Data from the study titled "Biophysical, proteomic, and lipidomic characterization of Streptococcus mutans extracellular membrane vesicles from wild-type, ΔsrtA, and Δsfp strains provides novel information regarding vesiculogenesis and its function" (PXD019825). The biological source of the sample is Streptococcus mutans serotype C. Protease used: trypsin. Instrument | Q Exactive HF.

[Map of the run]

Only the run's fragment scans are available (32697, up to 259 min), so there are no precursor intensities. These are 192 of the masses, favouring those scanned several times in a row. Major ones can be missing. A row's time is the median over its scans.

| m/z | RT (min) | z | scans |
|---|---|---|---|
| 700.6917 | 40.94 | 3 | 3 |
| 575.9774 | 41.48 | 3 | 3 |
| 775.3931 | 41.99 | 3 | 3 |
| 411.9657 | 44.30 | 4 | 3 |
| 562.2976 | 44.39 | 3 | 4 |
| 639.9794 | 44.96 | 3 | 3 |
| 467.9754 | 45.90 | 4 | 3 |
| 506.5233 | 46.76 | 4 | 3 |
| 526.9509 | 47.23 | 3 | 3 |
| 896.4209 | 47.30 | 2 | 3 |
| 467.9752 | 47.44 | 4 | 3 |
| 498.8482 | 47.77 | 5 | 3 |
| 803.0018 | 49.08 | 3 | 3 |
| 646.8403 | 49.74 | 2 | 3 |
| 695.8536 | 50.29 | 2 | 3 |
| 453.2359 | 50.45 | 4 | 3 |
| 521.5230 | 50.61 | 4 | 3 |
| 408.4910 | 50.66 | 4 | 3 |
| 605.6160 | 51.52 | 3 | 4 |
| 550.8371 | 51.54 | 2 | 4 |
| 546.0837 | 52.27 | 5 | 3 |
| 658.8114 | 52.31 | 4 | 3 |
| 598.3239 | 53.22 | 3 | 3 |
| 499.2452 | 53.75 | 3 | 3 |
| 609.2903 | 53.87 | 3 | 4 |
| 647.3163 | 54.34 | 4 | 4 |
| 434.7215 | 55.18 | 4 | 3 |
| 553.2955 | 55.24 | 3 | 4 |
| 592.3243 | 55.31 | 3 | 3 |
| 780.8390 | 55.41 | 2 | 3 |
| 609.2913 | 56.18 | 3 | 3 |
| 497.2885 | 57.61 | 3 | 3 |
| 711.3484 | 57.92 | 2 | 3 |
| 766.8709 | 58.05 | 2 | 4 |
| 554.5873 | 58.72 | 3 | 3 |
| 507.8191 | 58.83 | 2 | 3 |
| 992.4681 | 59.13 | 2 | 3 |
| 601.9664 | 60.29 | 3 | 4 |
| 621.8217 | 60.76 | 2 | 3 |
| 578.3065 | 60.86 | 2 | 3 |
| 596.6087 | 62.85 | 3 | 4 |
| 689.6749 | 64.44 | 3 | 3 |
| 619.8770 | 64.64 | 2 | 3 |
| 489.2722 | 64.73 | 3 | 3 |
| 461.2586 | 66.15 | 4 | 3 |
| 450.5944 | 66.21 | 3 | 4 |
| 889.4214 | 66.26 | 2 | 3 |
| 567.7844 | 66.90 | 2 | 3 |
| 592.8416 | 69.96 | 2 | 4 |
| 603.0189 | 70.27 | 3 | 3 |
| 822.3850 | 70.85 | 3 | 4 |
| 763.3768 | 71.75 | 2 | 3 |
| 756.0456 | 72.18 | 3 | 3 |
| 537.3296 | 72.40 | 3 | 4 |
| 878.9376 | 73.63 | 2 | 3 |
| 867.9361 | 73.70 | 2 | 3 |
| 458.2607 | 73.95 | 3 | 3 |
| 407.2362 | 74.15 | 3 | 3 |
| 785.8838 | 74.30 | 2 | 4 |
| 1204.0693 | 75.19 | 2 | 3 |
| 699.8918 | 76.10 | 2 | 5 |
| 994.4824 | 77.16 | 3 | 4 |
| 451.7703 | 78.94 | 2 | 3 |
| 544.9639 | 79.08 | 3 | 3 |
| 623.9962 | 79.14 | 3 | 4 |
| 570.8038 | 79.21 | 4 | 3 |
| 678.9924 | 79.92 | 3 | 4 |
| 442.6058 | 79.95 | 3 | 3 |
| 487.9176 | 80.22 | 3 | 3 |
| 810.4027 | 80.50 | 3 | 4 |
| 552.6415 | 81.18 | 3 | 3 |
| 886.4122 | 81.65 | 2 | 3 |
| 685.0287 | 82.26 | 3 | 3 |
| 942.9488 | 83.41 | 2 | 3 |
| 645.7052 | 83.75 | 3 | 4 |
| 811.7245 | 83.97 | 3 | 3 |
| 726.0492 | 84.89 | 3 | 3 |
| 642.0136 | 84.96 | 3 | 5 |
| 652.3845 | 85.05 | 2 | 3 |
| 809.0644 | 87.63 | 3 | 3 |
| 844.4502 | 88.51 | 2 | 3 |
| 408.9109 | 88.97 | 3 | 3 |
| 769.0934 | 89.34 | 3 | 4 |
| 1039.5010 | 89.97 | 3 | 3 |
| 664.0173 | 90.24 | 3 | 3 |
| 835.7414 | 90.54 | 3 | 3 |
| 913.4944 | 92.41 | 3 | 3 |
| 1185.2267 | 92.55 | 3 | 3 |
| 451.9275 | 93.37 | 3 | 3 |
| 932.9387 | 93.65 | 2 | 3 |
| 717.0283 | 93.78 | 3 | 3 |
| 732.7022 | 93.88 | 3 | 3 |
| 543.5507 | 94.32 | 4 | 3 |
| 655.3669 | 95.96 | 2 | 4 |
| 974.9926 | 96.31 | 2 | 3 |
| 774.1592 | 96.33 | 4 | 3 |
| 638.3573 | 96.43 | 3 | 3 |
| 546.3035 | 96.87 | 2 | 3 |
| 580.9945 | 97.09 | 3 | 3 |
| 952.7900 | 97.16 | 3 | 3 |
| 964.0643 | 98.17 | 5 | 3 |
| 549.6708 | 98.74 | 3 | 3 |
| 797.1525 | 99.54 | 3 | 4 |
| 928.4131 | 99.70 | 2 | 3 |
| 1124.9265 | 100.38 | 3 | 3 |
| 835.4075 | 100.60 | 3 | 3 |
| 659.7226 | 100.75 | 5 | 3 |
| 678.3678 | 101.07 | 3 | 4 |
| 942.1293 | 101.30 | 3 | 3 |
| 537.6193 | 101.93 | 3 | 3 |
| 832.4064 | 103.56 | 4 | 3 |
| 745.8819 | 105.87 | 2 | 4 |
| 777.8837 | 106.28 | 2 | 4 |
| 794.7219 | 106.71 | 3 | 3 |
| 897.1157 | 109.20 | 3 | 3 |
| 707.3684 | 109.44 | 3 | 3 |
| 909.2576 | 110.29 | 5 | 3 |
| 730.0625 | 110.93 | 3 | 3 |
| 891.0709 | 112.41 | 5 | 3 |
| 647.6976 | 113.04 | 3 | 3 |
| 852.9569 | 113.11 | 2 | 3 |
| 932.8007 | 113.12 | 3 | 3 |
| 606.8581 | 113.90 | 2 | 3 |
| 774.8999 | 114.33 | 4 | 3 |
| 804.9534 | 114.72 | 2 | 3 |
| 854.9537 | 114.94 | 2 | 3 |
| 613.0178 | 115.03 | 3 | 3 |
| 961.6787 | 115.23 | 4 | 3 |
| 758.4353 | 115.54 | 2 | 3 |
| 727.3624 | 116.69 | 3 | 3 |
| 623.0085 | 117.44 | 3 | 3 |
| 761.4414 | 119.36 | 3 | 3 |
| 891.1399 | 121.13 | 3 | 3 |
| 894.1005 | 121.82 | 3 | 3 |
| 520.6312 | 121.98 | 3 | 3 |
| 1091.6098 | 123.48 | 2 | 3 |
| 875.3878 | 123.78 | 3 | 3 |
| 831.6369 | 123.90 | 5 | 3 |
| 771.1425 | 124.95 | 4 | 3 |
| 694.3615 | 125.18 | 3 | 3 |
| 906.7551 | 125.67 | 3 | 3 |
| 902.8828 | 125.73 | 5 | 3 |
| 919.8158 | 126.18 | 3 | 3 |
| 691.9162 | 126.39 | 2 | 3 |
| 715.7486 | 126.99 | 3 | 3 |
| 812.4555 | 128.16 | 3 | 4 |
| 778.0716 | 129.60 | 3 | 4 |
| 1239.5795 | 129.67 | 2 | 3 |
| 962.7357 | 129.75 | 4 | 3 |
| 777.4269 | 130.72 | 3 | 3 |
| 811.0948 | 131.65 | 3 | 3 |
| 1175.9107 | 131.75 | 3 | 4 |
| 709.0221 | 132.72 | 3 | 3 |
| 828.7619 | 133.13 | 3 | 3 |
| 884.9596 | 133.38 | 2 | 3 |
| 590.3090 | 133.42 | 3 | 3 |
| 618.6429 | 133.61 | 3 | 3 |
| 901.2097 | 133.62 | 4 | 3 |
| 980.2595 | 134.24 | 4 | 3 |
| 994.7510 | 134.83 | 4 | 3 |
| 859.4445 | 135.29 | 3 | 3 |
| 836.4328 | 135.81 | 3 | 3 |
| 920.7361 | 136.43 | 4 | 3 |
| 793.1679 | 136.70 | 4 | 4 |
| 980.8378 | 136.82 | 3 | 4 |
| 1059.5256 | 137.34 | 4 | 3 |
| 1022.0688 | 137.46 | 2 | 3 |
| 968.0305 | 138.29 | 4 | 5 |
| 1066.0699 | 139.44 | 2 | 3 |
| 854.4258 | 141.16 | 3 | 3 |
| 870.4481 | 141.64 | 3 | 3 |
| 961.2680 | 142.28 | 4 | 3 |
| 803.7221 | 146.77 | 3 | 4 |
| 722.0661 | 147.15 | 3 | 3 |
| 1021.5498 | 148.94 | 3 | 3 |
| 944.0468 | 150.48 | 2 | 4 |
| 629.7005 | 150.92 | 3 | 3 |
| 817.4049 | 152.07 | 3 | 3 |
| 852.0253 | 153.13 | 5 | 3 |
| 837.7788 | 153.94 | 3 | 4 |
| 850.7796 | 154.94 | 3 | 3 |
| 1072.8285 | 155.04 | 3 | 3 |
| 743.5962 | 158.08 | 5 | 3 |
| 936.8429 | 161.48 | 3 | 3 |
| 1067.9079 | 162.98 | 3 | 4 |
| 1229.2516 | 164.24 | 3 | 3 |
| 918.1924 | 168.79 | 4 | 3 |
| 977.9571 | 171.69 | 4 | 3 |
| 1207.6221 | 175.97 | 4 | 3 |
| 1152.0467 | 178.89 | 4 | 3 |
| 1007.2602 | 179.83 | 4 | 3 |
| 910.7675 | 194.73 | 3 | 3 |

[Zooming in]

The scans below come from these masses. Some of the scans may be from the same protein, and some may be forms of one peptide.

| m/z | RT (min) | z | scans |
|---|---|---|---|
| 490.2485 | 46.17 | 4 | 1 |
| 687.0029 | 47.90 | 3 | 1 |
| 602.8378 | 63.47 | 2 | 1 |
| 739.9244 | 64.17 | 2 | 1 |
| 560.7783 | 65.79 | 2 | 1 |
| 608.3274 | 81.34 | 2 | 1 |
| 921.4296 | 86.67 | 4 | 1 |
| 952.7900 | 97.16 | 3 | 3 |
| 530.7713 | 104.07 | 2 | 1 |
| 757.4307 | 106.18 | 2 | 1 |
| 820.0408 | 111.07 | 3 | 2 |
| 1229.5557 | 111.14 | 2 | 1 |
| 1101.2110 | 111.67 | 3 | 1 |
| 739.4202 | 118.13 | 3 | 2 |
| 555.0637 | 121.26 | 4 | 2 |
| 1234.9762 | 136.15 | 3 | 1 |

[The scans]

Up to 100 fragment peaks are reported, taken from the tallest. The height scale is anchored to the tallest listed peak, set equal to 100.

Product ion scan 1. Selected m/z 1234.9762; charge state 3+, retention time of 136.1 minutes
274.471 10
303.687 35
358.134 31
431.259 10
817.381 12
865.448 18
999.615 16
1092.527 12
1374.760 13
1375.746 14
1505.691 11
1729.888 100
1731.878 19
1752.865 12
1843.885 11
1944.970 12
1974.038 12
Labelled peaks: y15^2+ 865.448 | y15 1729.888 | b18 1974.038
Ranking:
1) IMITTVGKILFNDIMPADLPYLQEPNNANLTDK - 60%
Protein: DNA-directed RNA polymerase subunit beta' (rpoC, Q8DS47), if the peptide is right

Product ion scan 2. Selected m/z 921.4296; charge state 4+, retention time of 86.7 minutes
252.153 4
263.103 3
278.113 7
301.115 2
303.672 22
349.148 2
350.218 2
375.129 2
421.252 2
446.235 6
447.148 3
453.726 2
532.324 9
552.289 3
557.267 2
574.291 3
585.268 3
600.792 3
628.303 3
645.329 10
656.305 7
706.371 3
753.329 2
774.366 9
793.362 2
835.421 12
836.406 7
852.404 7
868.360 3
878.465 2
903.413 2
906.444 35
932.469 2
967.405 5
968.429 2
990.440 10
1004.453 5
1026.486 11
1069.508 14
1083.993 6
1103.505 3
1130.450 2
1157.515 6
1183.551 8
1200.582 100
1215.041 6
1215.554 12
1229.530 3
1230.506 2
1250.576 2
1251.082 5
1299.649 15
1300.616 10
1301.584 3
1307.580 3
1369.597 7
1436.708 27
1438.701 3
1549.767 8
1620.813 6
Labelled peaks: int. DF 263.103 | int. YN 278.113 | int. NAD 301.115 | int. AYN 349.148 | int. IHV 350.218 | int. AC[Propionamide]E 375.129 | int. AIHV 421.252 | y4 446.235 | b8^2+ 453.726 | b5 532.324 | y5-NH3 557.267 | y5 574.291 | int. PLAC[Propionamide]E 585.268 | y11^2+ 600.792 | y6-NH3 628.303 | y6 645.329 | int. PLAC[Propionamide]EA 656.305 | b6 706.371 | y7 774.366 | b7 835.421 | y8 903.413 | b8 906.444 | y9 990.440 | y19^2+ 1026.486 | b9 1069.508 | y20^2+ 1083.993 | b30^3+ 1103.505 | y21^2+ 1157.515 | b10 1183.551 | y11 1200.582 | y22^2+ 1215.041 | y22^2+ iso1 1215.554 | y23^2+ 1250.576 | y23^2+ iso1 1251.082 | y12 1299.649 | y24^2+ 1307.580 | b12 1369.597 | y13 1436.708 | y14 1549.767 | y15 1620.813
Ranking:
1) LHPLAC[Propionamide]EAYNADFDGDQMAIHVPLSEEAQAEAR - 70%
Protein: DNA-directed RNA polymerase subunit beta' (rpoC, Q8DS47), if the peptide is right

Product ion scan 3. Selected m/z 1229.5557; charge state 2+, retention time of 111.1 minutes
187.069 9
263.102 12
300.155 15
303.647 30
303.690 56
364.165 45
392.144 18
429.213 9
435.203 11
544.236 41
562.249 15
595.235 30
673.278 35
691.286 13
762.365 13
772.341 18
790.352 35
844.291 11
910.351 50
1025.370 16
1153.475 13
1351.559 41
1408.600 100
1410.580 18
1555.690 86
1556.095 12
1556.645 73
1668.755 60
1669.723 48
Labelled peaks: b2 187.069 | int. FD 263.102 | b3 300.155 | y3 364.165 | int. FDE 392.144 | b4-H2O 429.213 | y4 435.203 | b5-H2O 544.236 | b5 562.249 | y5 595.235 | b6-H2O 673.278 | b6 691.286 | a7 762.365 | b7-H2O 772.341 | b7 790.352 | y7 910.351 | y8 1025.370 | y9 1153.475 | y11 1351.559 | y12 1408.600 | y13 1555.690 | y14 1668.755
Ranking:
1) EGLFDEVIFGPTKDWEC[Carbamidomethyl]AC[Carbamidomethyl]GK - 99%
Protein: DNA-directed RNA polymerase subunit beta' (rpoC, Q8DS47)

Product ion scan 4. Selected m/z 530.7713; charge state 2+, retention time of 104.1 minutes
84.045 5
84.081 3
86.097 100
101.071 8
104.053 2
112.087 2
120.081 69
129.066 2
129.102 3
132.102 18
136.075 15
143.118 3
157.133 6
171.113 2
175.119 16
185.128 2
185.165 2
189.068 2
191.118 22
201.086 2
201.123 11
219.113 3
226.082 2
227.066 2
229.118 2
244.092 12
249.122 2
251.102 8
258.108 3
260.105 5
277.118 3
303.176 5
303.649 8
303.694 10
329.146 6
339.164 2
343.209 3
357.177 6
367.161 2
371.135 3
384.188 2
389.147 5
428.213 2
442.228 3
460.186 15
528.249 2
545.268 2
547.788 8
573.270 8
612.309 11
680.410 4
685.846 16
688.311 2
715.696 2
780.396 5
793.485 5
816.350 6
Labelled peaks: imm. E-H2O 84.045 | imm. L/I 86.097 | imm. Q 101.071 | imm. M 104.053 | y1 132.102 | b2 189.068 | int. GAE 258.108 | b3 260.105 | int. GAEA 329.146 | int. IQD 357.177 | b4-H2O 371.135 | b4 389.147 | int. AIQD 428.213 | int. EAIQ 442.228 | b5 460.186 | b6 573.270 | b8 816.350
Ranking:
1) MGAEAIQDLL - 99%
Protein: DNA-directed RNA polymerase subunit beta' (rpoC, Q8DS47)

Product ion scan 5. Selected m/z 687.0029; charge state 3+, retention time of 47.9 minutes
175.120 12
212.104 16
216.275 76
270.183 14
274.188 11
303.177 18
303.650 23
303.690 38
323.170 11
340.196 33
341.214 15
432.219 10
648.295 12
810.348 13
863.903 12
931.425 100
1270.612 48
Labelled peaks: y1 175.120 | int. PN 212.104 | b3 270.183 | y2 303.177 | int. PNK 340.196 | b4 341.214 | y3 432.219 | y5 648.295 | y13^2+ 810.348 | y7 931.425 | y10 1270.612
Ranking:
1) VGIAVDSM[Oxidation]PNKPWTDEQR - 99%
Protein: DNA-directed RNA polymerase subunit beta' (rpoC, Q8DS47)

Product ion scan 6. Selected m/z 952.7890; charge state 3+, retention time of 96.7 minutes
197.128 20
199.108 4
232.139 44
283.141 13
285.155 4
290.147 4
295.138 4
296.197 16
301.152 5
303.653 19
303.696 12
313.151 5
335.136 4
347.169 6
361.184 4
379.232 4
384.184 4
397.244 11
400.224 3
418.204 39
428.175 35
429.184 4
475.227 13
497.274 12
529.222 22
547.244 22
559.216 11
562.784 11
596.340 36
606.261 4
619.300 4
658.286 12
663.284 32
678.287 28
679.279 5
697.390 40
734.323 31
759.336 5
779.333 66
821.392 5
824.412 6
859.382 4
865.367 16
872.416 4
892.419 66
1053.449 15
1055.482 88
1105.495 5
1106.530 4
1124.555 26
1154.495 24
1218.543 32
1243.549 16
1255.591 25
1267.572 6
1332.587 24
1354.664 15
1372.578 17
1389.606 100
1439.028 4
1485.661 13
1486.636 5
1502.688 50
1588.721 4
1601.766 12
Labelled peaks: int. PV 197.128 | int. TP 199.108 | b3-H2O 283.141 | int. LGN 285.155 | y2 290.147 | int. PSQ-H2O 295.138 | int. PVV 296.197 | b3 301.152 | int. PSQ 313.151 | int. GNY 335.136 | y3 361.184 | int. PVVT 397.244 | y4 418.204 | int. PSQD 428.175 | b5 497.274 | y5 547.244 | int. PSQDM 559.216 | b11^2+ 562.784 | b6 596.340 | b12-H2O^2+ 619.300 | y11-NH3^2+ 658.286 | y6 678.287 | b7 697.390 | y7 779.333 | y8 892.419 | y9 1055.482 | b11-H2O 1106.530 | b11 1124.555 | y10 1218.543 | b12 1255.591 | y11 1332.587 | b13 1354.664 | y12-NH3 1372.578 | y12 1389.606 | y13-NH3 1485.661 | y13 1502.688 | y14 1601.766
Ranking:
1) DGKPVVTPSQDMVLGNYYLTMEGADR - 99%
Protein: DNA-directed RNA polymerase subunit beta' (rpoC, Q8DS47)

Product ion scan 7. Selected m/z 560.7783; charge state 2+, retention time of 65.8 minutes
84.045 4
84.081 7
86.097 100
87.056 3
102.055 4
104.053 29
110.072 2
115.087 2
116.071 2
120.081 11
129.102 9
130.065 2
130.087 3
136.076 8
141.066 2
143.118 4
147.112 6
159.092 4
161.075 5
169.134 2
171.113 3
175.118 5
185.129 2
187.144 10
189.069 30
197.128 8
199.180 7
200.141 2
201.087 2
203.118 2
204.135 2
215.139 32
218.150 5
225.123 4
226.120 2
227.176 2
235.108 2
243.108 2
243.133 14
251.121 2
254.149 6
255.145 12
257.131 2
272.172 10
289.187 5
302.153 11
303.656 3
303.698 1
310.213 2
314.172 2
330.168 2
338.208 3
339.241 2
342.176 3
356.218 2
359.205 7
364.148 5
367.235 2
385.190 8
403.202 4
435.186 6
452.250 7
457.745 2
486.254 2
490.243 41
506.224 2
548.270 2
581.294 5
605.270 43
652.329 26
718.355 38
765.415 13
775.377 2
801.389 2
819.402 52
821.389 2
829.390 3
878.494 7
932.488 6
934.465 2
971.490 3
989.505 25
Labelled peaks: imm. L/I 86.097 | imm. M 104.053 | int. GL-CO 143.118 | a2 161.075 | int. GL 171.113 | y1 175.118 | int. LT-CO 187.144 | b2 189.069 | int. LT-H2O 197.128 | int. LT 215.139 | y2-NH3 255.145 | y2 272.172 | b3 302.153 | int. TLD 330.168 | y3-NH3 342.176 | y3 359.205 | b4-H2O 385.190 | b4 403.202 | y8-H2O^2+ 457.745 | y9-H2O^2+ 486.254 | y4 490.243 | y5 605.270 | y6 718.355 | y7-H2O 801.389 | y7 819.402 | y8 932.488 | y9-H2O 971.490 | y9 989.505
Ranking:
1) MGLTLDMSPR - 99%
Protein: DNA-directed RNA polymerase subunit beta' (rpoC, Q8DS47)

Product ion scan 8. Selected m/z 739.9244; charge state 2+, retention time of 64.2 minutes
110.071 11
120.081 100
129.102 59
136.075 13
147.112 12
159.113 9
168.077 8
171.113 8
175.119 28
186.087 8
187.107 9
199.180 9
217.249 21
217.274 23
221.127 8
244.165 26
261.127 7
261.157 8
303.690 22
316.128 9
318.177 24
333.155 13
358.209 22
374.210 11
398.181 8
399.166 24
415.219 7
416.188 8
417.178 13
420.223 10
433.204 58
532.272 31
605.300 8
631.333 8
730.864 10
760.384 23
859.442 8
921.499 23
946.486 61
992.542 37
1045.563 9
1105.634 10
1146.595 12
Labelled peaks: imm. H 110.071 | y1-H2O 129.102 | y1 147.112 | a2 199.180 | y2 244.165 | y3 358.209 | b3 374.210 | y9 992.542 | y10 1105.634
Ranking:
1) LLM[Oxidation]LAAEHILNPK - 99%
Protein: DNA-directed RNA polymerase subunit beta' (rpoC, Q8DS47)

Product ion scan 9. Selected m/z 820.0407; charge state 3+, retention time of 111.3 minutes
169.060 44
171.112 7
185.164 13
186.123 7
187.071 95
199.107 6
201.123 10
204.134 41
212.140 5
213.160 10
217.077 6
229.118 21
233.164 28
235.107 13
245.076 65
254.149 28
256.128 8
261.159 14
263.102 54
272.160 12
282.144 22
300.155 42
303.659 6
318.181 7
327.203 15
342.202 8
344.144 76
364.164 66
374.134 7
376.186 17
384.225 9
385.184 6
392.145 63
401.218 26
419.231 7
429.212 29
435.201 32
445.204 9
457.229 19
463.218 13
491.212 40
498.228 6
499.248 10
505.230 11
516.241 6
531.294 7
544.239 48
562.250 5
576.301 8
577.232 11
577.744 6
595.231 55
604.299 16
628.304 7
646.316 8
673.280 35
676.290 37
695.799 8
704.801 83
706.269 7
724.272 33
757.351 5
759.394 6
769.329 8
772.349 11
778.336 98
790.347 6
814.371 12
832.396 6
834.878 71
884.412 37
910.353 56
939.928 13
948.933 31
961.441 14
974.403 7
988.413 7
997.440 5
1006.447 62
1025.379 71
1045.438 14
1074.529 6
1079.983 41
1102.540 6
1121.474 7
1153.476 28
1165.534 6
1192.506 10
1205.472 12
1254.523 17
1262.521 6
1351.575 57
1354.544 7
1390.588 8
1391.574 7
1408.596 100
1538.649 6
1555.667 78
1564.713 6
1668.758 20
The same neutral mass as scan 3, at another charge and at about the same time. Recurring here: scan 3's y5, y7, y8, y9, y11, y12, y13 and y14.
Labelled peaks: b2-H2O 169.060 | int. GL 171.112 | int. VI-CO 185.164 | y2-H2O 186.123 | b2 187.071 | int. PT 199.107 | int. EV-CO 201.123 | y2 204.134 | int. VI 213.160 | int. EV 229.118 | int. LF-CO 233.164 | int. FD-CO 235.107 | int. DE 245.076 | int. GPT 256.128 | int. LF 261.159 | int. FD 263.102 | a3 272.160 | b3-H2O 282.144 | b3 300.155 | int. GLF 318.181 | int. PTK 327.203 | int. EVI 342.202 | int. DEV 344.144 | y3 364.164 | int. FDE-H2O 374.134 | int. LFD 376.186 | int. GPTK 384.225 | int. FDE 392.145 | b4-H2O 429.212 | y4 435.201 | int. DEVI 457.229 | int. FDEV 491.212 | int. LFDE 505.230 | b5-H2O 544.239 | b5 562.250 | y5 595.231 | int. PTKDW 628.304 | b6-H2O 673.280 | y11^2+ 676.290 | y12-H2O^2+ 695.799 | y12^2+ 704.801 | y6-H2O 706.269 | y6 724.272 | int. PTKDWE 757.351 | y13-H2O^2+ 769.329 | b7-H2O 772.349 | y13^2+ 778.336 | prec-NH3^3+ 814.371 | y14^2+ 834.878 | y15^2+ 884.412 | y7 910.353 | y16-H2O^2+ 939.928 | y16^2+ 948.933 | y17-H2O^2+ 997.440 | y17^2+ 1006.447 | y8 1025.379 | y18^2+ 1079.983 | y9 1153.476 | y10 1254.523 | y11 1351.575 | y12-H2O 1390.588 | y12-NH3 1391.574 | y12 1408.596 | y13-NH3 1538.649 | y13 1555.667 | y14 1668.758
Ranking:
1) EGLFDEVIFGPTKDWEC[Carbamidomethyl]AC[Carbamidomethyl]GK - 99%
Protein: DNA-directed RNA polymerase subunit beta' (rpoC, Q8DS47)

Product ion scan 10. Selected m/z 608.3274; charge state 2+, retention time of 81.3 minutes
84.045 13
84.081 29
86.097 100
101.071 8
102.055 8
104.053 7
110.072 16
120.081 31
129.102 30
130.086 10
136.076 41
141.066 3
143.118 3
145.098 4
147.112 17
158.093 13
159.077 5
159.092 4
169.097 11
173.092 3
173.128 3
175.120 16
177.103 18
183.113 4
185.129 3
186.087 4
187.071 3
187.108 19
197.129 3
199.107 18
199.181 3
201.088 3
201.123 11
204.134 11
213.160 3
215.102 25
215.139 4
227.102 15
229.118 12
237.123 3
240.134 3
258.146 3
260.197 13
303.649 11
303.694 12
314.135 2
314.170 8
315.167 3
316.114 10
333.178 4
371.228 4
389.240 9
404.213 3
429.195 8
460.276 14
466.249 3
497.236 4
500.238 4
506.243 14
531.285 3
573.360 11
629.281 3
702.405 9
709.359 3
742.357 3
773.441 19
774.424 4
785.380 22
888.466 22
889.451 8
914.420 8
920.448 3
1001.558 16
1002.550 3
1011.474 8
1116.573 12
Labelled peaks: imm. E-H2O 84.045 | imm. K-NH3 84.081 | imm. L/I 86.097 | imm. E 102.055 | y1-H2O 129.102 | y1-NH3 130.086 | y1 147.112 | a2 187.108 | b2 215.102 | y2 260.197 | int. AEI 314.170 | int. DAE 316.114 | y3-H2O 371.228 | y3 389.240 | int. LDAE 429.195 | y4 460.276 | y5 573.360 | y6 702.405 | y7 773.441 | y8 888.466 | y9 1001.558 | y10 1116.573
Ranking:
1) VDLDAEIAELK - 99%
Protein: DNA-directed RNA polymerase subunit beta' (rpoC, Q8DS47)

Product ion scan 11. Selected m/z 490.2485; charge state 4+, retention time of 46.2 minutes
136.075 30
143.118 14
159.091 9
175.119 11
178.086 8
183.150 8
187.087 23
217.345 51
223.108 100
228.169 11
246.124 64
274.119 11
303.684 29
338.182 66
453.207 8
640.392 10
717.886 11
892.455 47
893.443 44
Labelled peaks: imm. Y 136.075 | imm. W 159.091 | y1 175.119 | int. VK 228.169 | a2 246.124 | b2 274.119 | y2 338.182 | y3 453.207 | y12^2+ 717.886 | y7 893.443
Ranking:
1) SWSYGEVKKPETIN[Deamidated]YR - 85%
Protein: DNA-directed RNA polymerase subunit beta' (rpoC, Q8DS47)

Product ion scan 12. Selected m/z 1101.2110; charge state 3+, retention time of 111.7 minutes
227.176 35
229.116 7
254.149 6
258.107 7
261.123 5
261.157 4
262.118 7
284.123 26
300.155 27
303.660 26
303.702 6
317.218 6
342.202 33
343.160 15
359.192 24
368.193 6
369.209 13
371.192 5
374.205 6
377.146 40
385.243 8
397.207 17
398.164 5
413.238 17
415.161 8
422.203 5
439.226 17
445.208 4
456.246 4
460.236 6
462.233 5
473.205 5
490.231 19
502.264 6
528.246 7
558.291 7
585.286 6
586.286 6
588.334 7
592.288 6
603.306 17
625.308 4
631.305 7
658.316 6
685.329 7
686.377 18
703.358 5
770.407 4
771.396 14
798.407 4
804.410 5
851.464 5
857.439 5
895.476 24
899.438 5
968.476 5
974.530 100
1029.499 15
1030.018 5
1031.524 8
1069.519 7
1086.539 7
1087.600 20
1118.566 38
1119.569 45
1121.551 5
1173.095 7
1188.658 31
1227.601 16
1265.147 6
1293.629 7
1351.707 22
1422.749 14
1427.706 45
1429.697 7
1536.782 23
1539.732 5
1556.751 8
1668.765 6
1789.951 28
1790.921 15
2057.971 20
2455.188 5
Labelled peaks: b2 227.176 | y3 359.192 | y4 460.236 | b5-NH3 586.286 | y5 588.334 | b5 603.306 | y6 703.358 | y7 804.410 | y16^2+ 899.438 | y18^2+ 1029.499 | y9 1031.524 | y22^2+ 1227.601 | y13 1427.706 | y14-NH3 1539.732 | y14 1556.751 | y18 2057.971
Ranking:
1) ILFNDIMPADLPYLQEPNNANLTDKTPDK picked at isotope +1 - 35%
2) ILFNDIMPADLPYLQ[Deamidated]EPNNANLTDKTPDK - 15%
3) ILFN[Deamidated]DIMPADLPYLQEPNNANLTDKTPDK - 5%
Protein: DNA-directed RNA polymerase subunit beta' (rpoC, Q8DS47), if the peptide is right

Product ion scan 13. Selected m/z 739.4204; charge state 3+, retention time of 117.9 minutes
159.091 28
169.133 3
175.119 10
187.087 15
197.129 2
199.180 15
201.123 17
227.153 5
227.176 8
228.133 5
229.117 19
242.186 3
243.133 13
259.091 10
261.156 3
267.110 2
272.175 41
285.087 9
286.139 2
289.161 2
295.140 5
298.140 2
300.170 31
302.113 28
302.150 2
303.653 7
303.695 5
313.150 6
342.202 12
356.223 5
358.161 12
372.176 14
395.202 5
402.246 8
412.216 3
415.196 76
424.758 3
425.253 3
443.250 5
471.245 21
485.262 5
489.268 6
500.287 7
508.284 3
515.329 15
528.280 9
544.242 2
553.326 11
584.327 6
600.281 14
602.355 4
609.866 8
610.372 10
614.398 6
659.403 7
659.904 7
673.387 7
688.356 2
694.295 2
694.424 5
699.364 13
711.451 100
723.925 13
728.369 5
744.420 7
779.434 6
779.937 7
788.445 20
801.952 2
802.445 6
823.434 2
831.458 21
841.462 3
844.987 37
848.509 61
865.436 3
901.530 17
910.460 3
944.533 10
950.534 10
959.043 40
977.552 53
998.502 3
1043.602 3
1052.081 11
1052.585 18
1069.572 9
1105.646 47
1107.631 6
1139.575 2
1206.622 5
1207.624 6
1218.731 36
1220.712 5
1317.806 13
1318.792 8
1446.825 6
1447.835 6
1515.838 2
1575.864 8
Labelled peaks: imm. W 159.091 | int. PV-CO 169.133 | y1 175.119 | int. PV 197.129 | int. IL-CO 199.180 | int. DI-CO 201.123 | int. IL 227.176 | int. LN 228.133 | int. DI 229.117 | int. IK 242.186 | int. LE 243.133 | int. EE 259.091 | int. EH 267.110 | a2 272.175 | y2 289.161 | b2 300.170 | int. WD 302.113 | int. DIL 342.202 | int. EEV 358.161 | int. LEE 372.176 | int. KEH 395.202 | y3 402.246 | b3 415.196 | y7^2+ 424.758 | int. DILE 471.245 | int. ILEE 485.262 | a4 500.287 | int. IKEH 508.284 | y4 515.329 | b4 528.280 | y9^2+ 553.326 | y10^2+ 609.866 | y10^2+ iso1 610.372 | y5 614.398 | y11^2+ 659.403 | y11^2+ iso1 659.904 | y6-NH3 694.424 | y6 711.451 | y12^2+ 723.925 | y13-H2O^2+ 779.434 | y13-NH3^2+ 779.937 | y13^2+ 788.445 | y14^2+ 844.987 | y7 848.509 | y15^2+ 901.530 | y16-NH3^2+ 950.534 | y16^2+ 959.043 | y8 977.552 | y17^2+ 1052.081 | y17^2+ iso1 1052.585 | y9 1105.646 | y10 1218.731 | y11 1317.806
Ranking:
1) IWDILEEVIKEHPVLLNR - 99%
Protein: DNA-directed RNA polymerase subunit beta' (rpoC, Q8DS47)
Probable co-eluting peptide: GDKTEYSFDSGSTNLPSQVLSAALNLDK, charge 4, m/z 740.12; its peaks: y4 489.268 | y6 673.387 | y7 744.420 | y8 831.458 | y9 944.533 | y10 1043.602

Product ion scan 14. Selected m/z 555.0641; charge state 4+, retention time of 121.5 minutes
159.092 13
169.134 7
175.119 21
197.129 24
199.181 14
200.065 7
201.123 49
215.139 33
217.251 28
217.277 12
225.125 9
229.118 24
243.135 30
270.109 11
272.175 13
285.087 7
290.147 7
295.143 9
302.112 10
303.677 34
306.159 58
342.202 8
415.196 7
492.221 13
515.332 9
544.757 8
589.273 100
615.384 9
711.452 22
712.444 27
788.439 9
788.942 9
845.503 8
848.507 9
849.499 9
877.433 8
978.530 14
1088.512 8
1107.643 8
Relative to scan 13, this peptide measures about 0.99 Da heavier. Shared peaks include that scan's b3 and y1. Shifted by that mass: scan 13's y2 to 290.147, y5 to 615.384, y6 to 712.444, y7 to 849.499, y8 to 978.530.
Labelled peaks: imm. W 159.092 | y1 175.119 | a2 272.175 | y2 290.147 | b3 415.196 | y5 615.384 | y6 712.444 | y13^2+ 788.942 | y7 849.499 | y8 978.530
Ranking:
1) IWDILEEVIKEHPVLLN[Deamidated]R - 85%
Protein: DNA-directed RNA polymerase subunit beta' (rpoC, Q8DS47)

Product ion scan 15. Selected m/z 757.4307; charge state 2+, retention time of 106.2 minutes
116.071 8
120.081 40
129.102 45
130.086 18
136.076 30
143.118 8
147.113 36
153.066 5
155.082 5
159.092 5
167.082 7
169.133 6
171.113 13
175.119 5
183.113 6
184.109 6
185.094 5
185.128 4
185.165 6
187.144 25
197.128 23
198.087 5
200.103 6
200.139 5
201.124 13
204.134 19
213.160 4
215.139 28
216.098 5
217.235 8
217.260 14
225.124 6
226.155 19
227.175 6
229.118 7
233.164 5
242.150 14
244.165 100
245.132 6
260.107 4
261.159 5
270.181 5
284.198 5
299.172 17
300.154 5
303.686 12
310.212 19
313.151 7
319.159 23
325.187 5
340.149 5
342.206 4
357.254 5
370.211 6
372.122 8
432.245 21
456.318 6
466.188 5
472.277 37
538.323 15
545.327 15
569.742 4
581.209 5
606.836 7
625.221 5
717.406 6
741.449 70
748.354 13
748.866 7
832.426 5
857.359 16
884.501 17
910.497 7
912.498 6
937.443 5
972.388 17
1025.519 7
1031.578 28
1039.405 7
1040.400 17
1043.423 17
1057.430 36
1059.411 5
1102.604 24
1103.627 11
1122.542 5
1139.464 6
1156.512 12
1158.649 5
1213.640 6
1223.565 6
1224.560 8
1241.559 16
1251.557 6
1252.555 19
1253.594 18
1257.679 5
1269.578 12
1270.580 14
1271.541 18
Labelled peaks: imm. F 120.081 | y1-H2O 129.102 | y1-NH3 130.086 | a2 143.118 | y1 147.113 | b2 171.113 | y2 204.134 | b3 284.198 | int. GIQ 299.172 | int. PVL 310.212 | y3 319.159 | int. GIQA 370.211 | y4 432.245 | int. PVLID 538.323 | y5 545.327 | y11-H2O^2+ 606.836 | y7 741.449 | y8 884.501 | y9 1031.578 | y10 1102.604 | y11-NH3 1213.640
Ranking:
1) LGIQAFE[Methyl]PVLIDGK - 90%
Protein: DNA-directed RNA polymerase subunit beta' (rpoC, Q8DS47)

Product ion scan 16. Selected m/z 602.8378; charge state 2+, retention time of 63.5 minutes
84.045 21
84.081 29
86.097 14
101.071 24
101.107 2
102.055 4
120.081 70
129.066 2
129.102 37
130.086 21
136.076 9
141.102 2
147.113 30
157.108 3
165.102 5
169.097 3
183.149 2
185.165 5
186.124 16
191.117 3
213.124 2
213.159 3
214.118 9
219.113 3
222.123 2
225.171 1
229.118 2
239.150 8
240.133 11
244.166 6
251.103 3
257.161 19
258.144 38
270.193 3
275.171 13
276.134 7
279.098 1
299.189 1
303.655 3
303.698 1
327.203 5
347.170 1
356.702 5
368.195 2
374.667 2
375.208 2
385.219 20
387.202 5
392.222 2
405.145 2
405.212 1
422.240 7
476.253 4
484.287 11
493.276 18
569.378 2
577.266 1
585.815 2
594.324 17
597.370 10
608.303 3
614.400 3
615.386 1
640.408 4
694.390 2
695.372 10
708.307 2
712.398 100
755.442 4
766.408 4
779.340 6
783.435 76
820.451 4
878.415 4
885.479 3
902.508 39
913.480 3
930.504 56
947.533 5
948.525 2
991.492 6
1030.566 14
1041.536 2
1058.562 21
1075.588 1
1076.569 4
Labelled peaks: imm. Q-NH3 84.045 | imm. K-NH3 84.081 | imm. L/I 86.097 | imm. Q 101.071 | imm. K 101.107 | imm. F 120.081 | y1-H2O 129.102 | y1-NH3 130.086 | y1 147.113 | int. VL-CO 185.165 | int. AF-CO 191.117 | int. VL 213.159 | int. AF 219.113 | int. LD 229.118 | y2-H2O 257.161 | y2-NH3 258.144 | b2 270.193 | y2 275.171 | int. FQ 276.134 | b5^2+ 299.189 | int. AFQ 347.170 | b6^2+ 356.702 | b3-NH3 368.195 | b3 385.219 | b7^2+ 392.222 | y3-NH3 405.212 | y3 422.240 | y4-NH3 476.253 | b4 484.287 | y4 493.276 | a5 569.378 | prec-NH3^2+ 594.324 | b5 597.370 | y5 608.303 | b6-H2O 694.390 | b6-NH3 695.372 | b6 712.398 | a7 755.442 | b7-NH3 766.408 | b7 783.435 | y7 820.451 | a8 902.508 | b8-NH3 913.480 | b8 930.504 | a9 1030.566 | b9-NH3 1041.536 | b9 1058.562
Ranking:
1) RLDVLDAFQK - 99%
Protein: DNA-directed RNA polymerase subunit beta' (rpoC, Q8DS47)

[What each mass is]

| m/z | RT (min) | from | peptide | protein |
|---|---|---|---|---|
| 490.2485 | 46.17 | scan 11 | SWSYGEVKKPETIN[Deamidated]YR | rpoC |
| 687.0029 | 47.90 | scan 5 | VGIAVDSM[Oxidation]PNKPWTDEQR | rpoC |
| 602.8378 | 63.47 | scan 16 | RLDVLDAFQK | rpoC |
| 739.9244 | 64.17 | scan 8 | LLM[Oxidation]LAAEHILNPK | rpoC |
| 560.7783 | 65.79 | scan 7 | MGLTLDMSPR | rpoC |
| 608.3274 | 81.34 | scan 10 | VDLDAEIAELK | rpoC |
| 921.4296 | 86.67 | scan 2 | LHPLAC[Propionamide]EAYNADFDGDQMAIHVPLSEEAQAEAR (uncertain) | rpoC, if the peptide is right |
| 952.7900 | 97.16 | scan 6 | DGKPVVTPSQDMVLGNYYLTMEGADR | rpoC |
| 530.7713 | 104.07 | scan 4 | MGAEAIQDLL | rpoC |
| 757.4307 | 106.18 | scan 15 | LGIQAFE[Methyl]PVLIDGK | rpoC |
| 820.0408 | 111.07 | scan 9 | EGLFDEVIFGPTKDWEC[Carbamidomethyl]AC[Carbamidomethyl]GK | rpoC |
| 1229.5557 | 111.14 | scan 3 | EGLFDEVIFGPTKDWEC[Carbamidomethyl]AC[Carbamidomethyl]GK | rpoC |
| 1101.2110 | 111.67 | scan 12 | ILFNDIMPADLPYLQEPNNANLTDKTPDK picked at isotope +1 (only a guess) | rpoC, if the peptide is right |
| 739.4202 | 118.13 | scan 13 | IWDILEEVIKEHPVLLNR | rpoC |
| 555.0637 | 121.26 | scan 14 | IWDILEEVIKEHPVLLN[Deamidated]R | rpoC |
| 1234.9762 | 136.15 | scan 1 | IMITTVGKILFNDIMPADLPYLQEPNNANLTDK (uncertain) | rpoC, if the peptide is right |

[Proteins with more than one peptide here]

- Scans 3, 4, 5, 6, 7, 8, 9, 10, 11, 13, 14, 15 and 16: 11 peptides of DNA-directed RNA polymerase subunit beta' (rpoC, Q8DS47). These scans cover residues 22-37, 44-64, 114-123, 171-180, 183-193, 210-219, 398-415, 422-435, 472-510 and 538-555 of its 1209 residues. Scans 1, 2 and 12 may belong here too.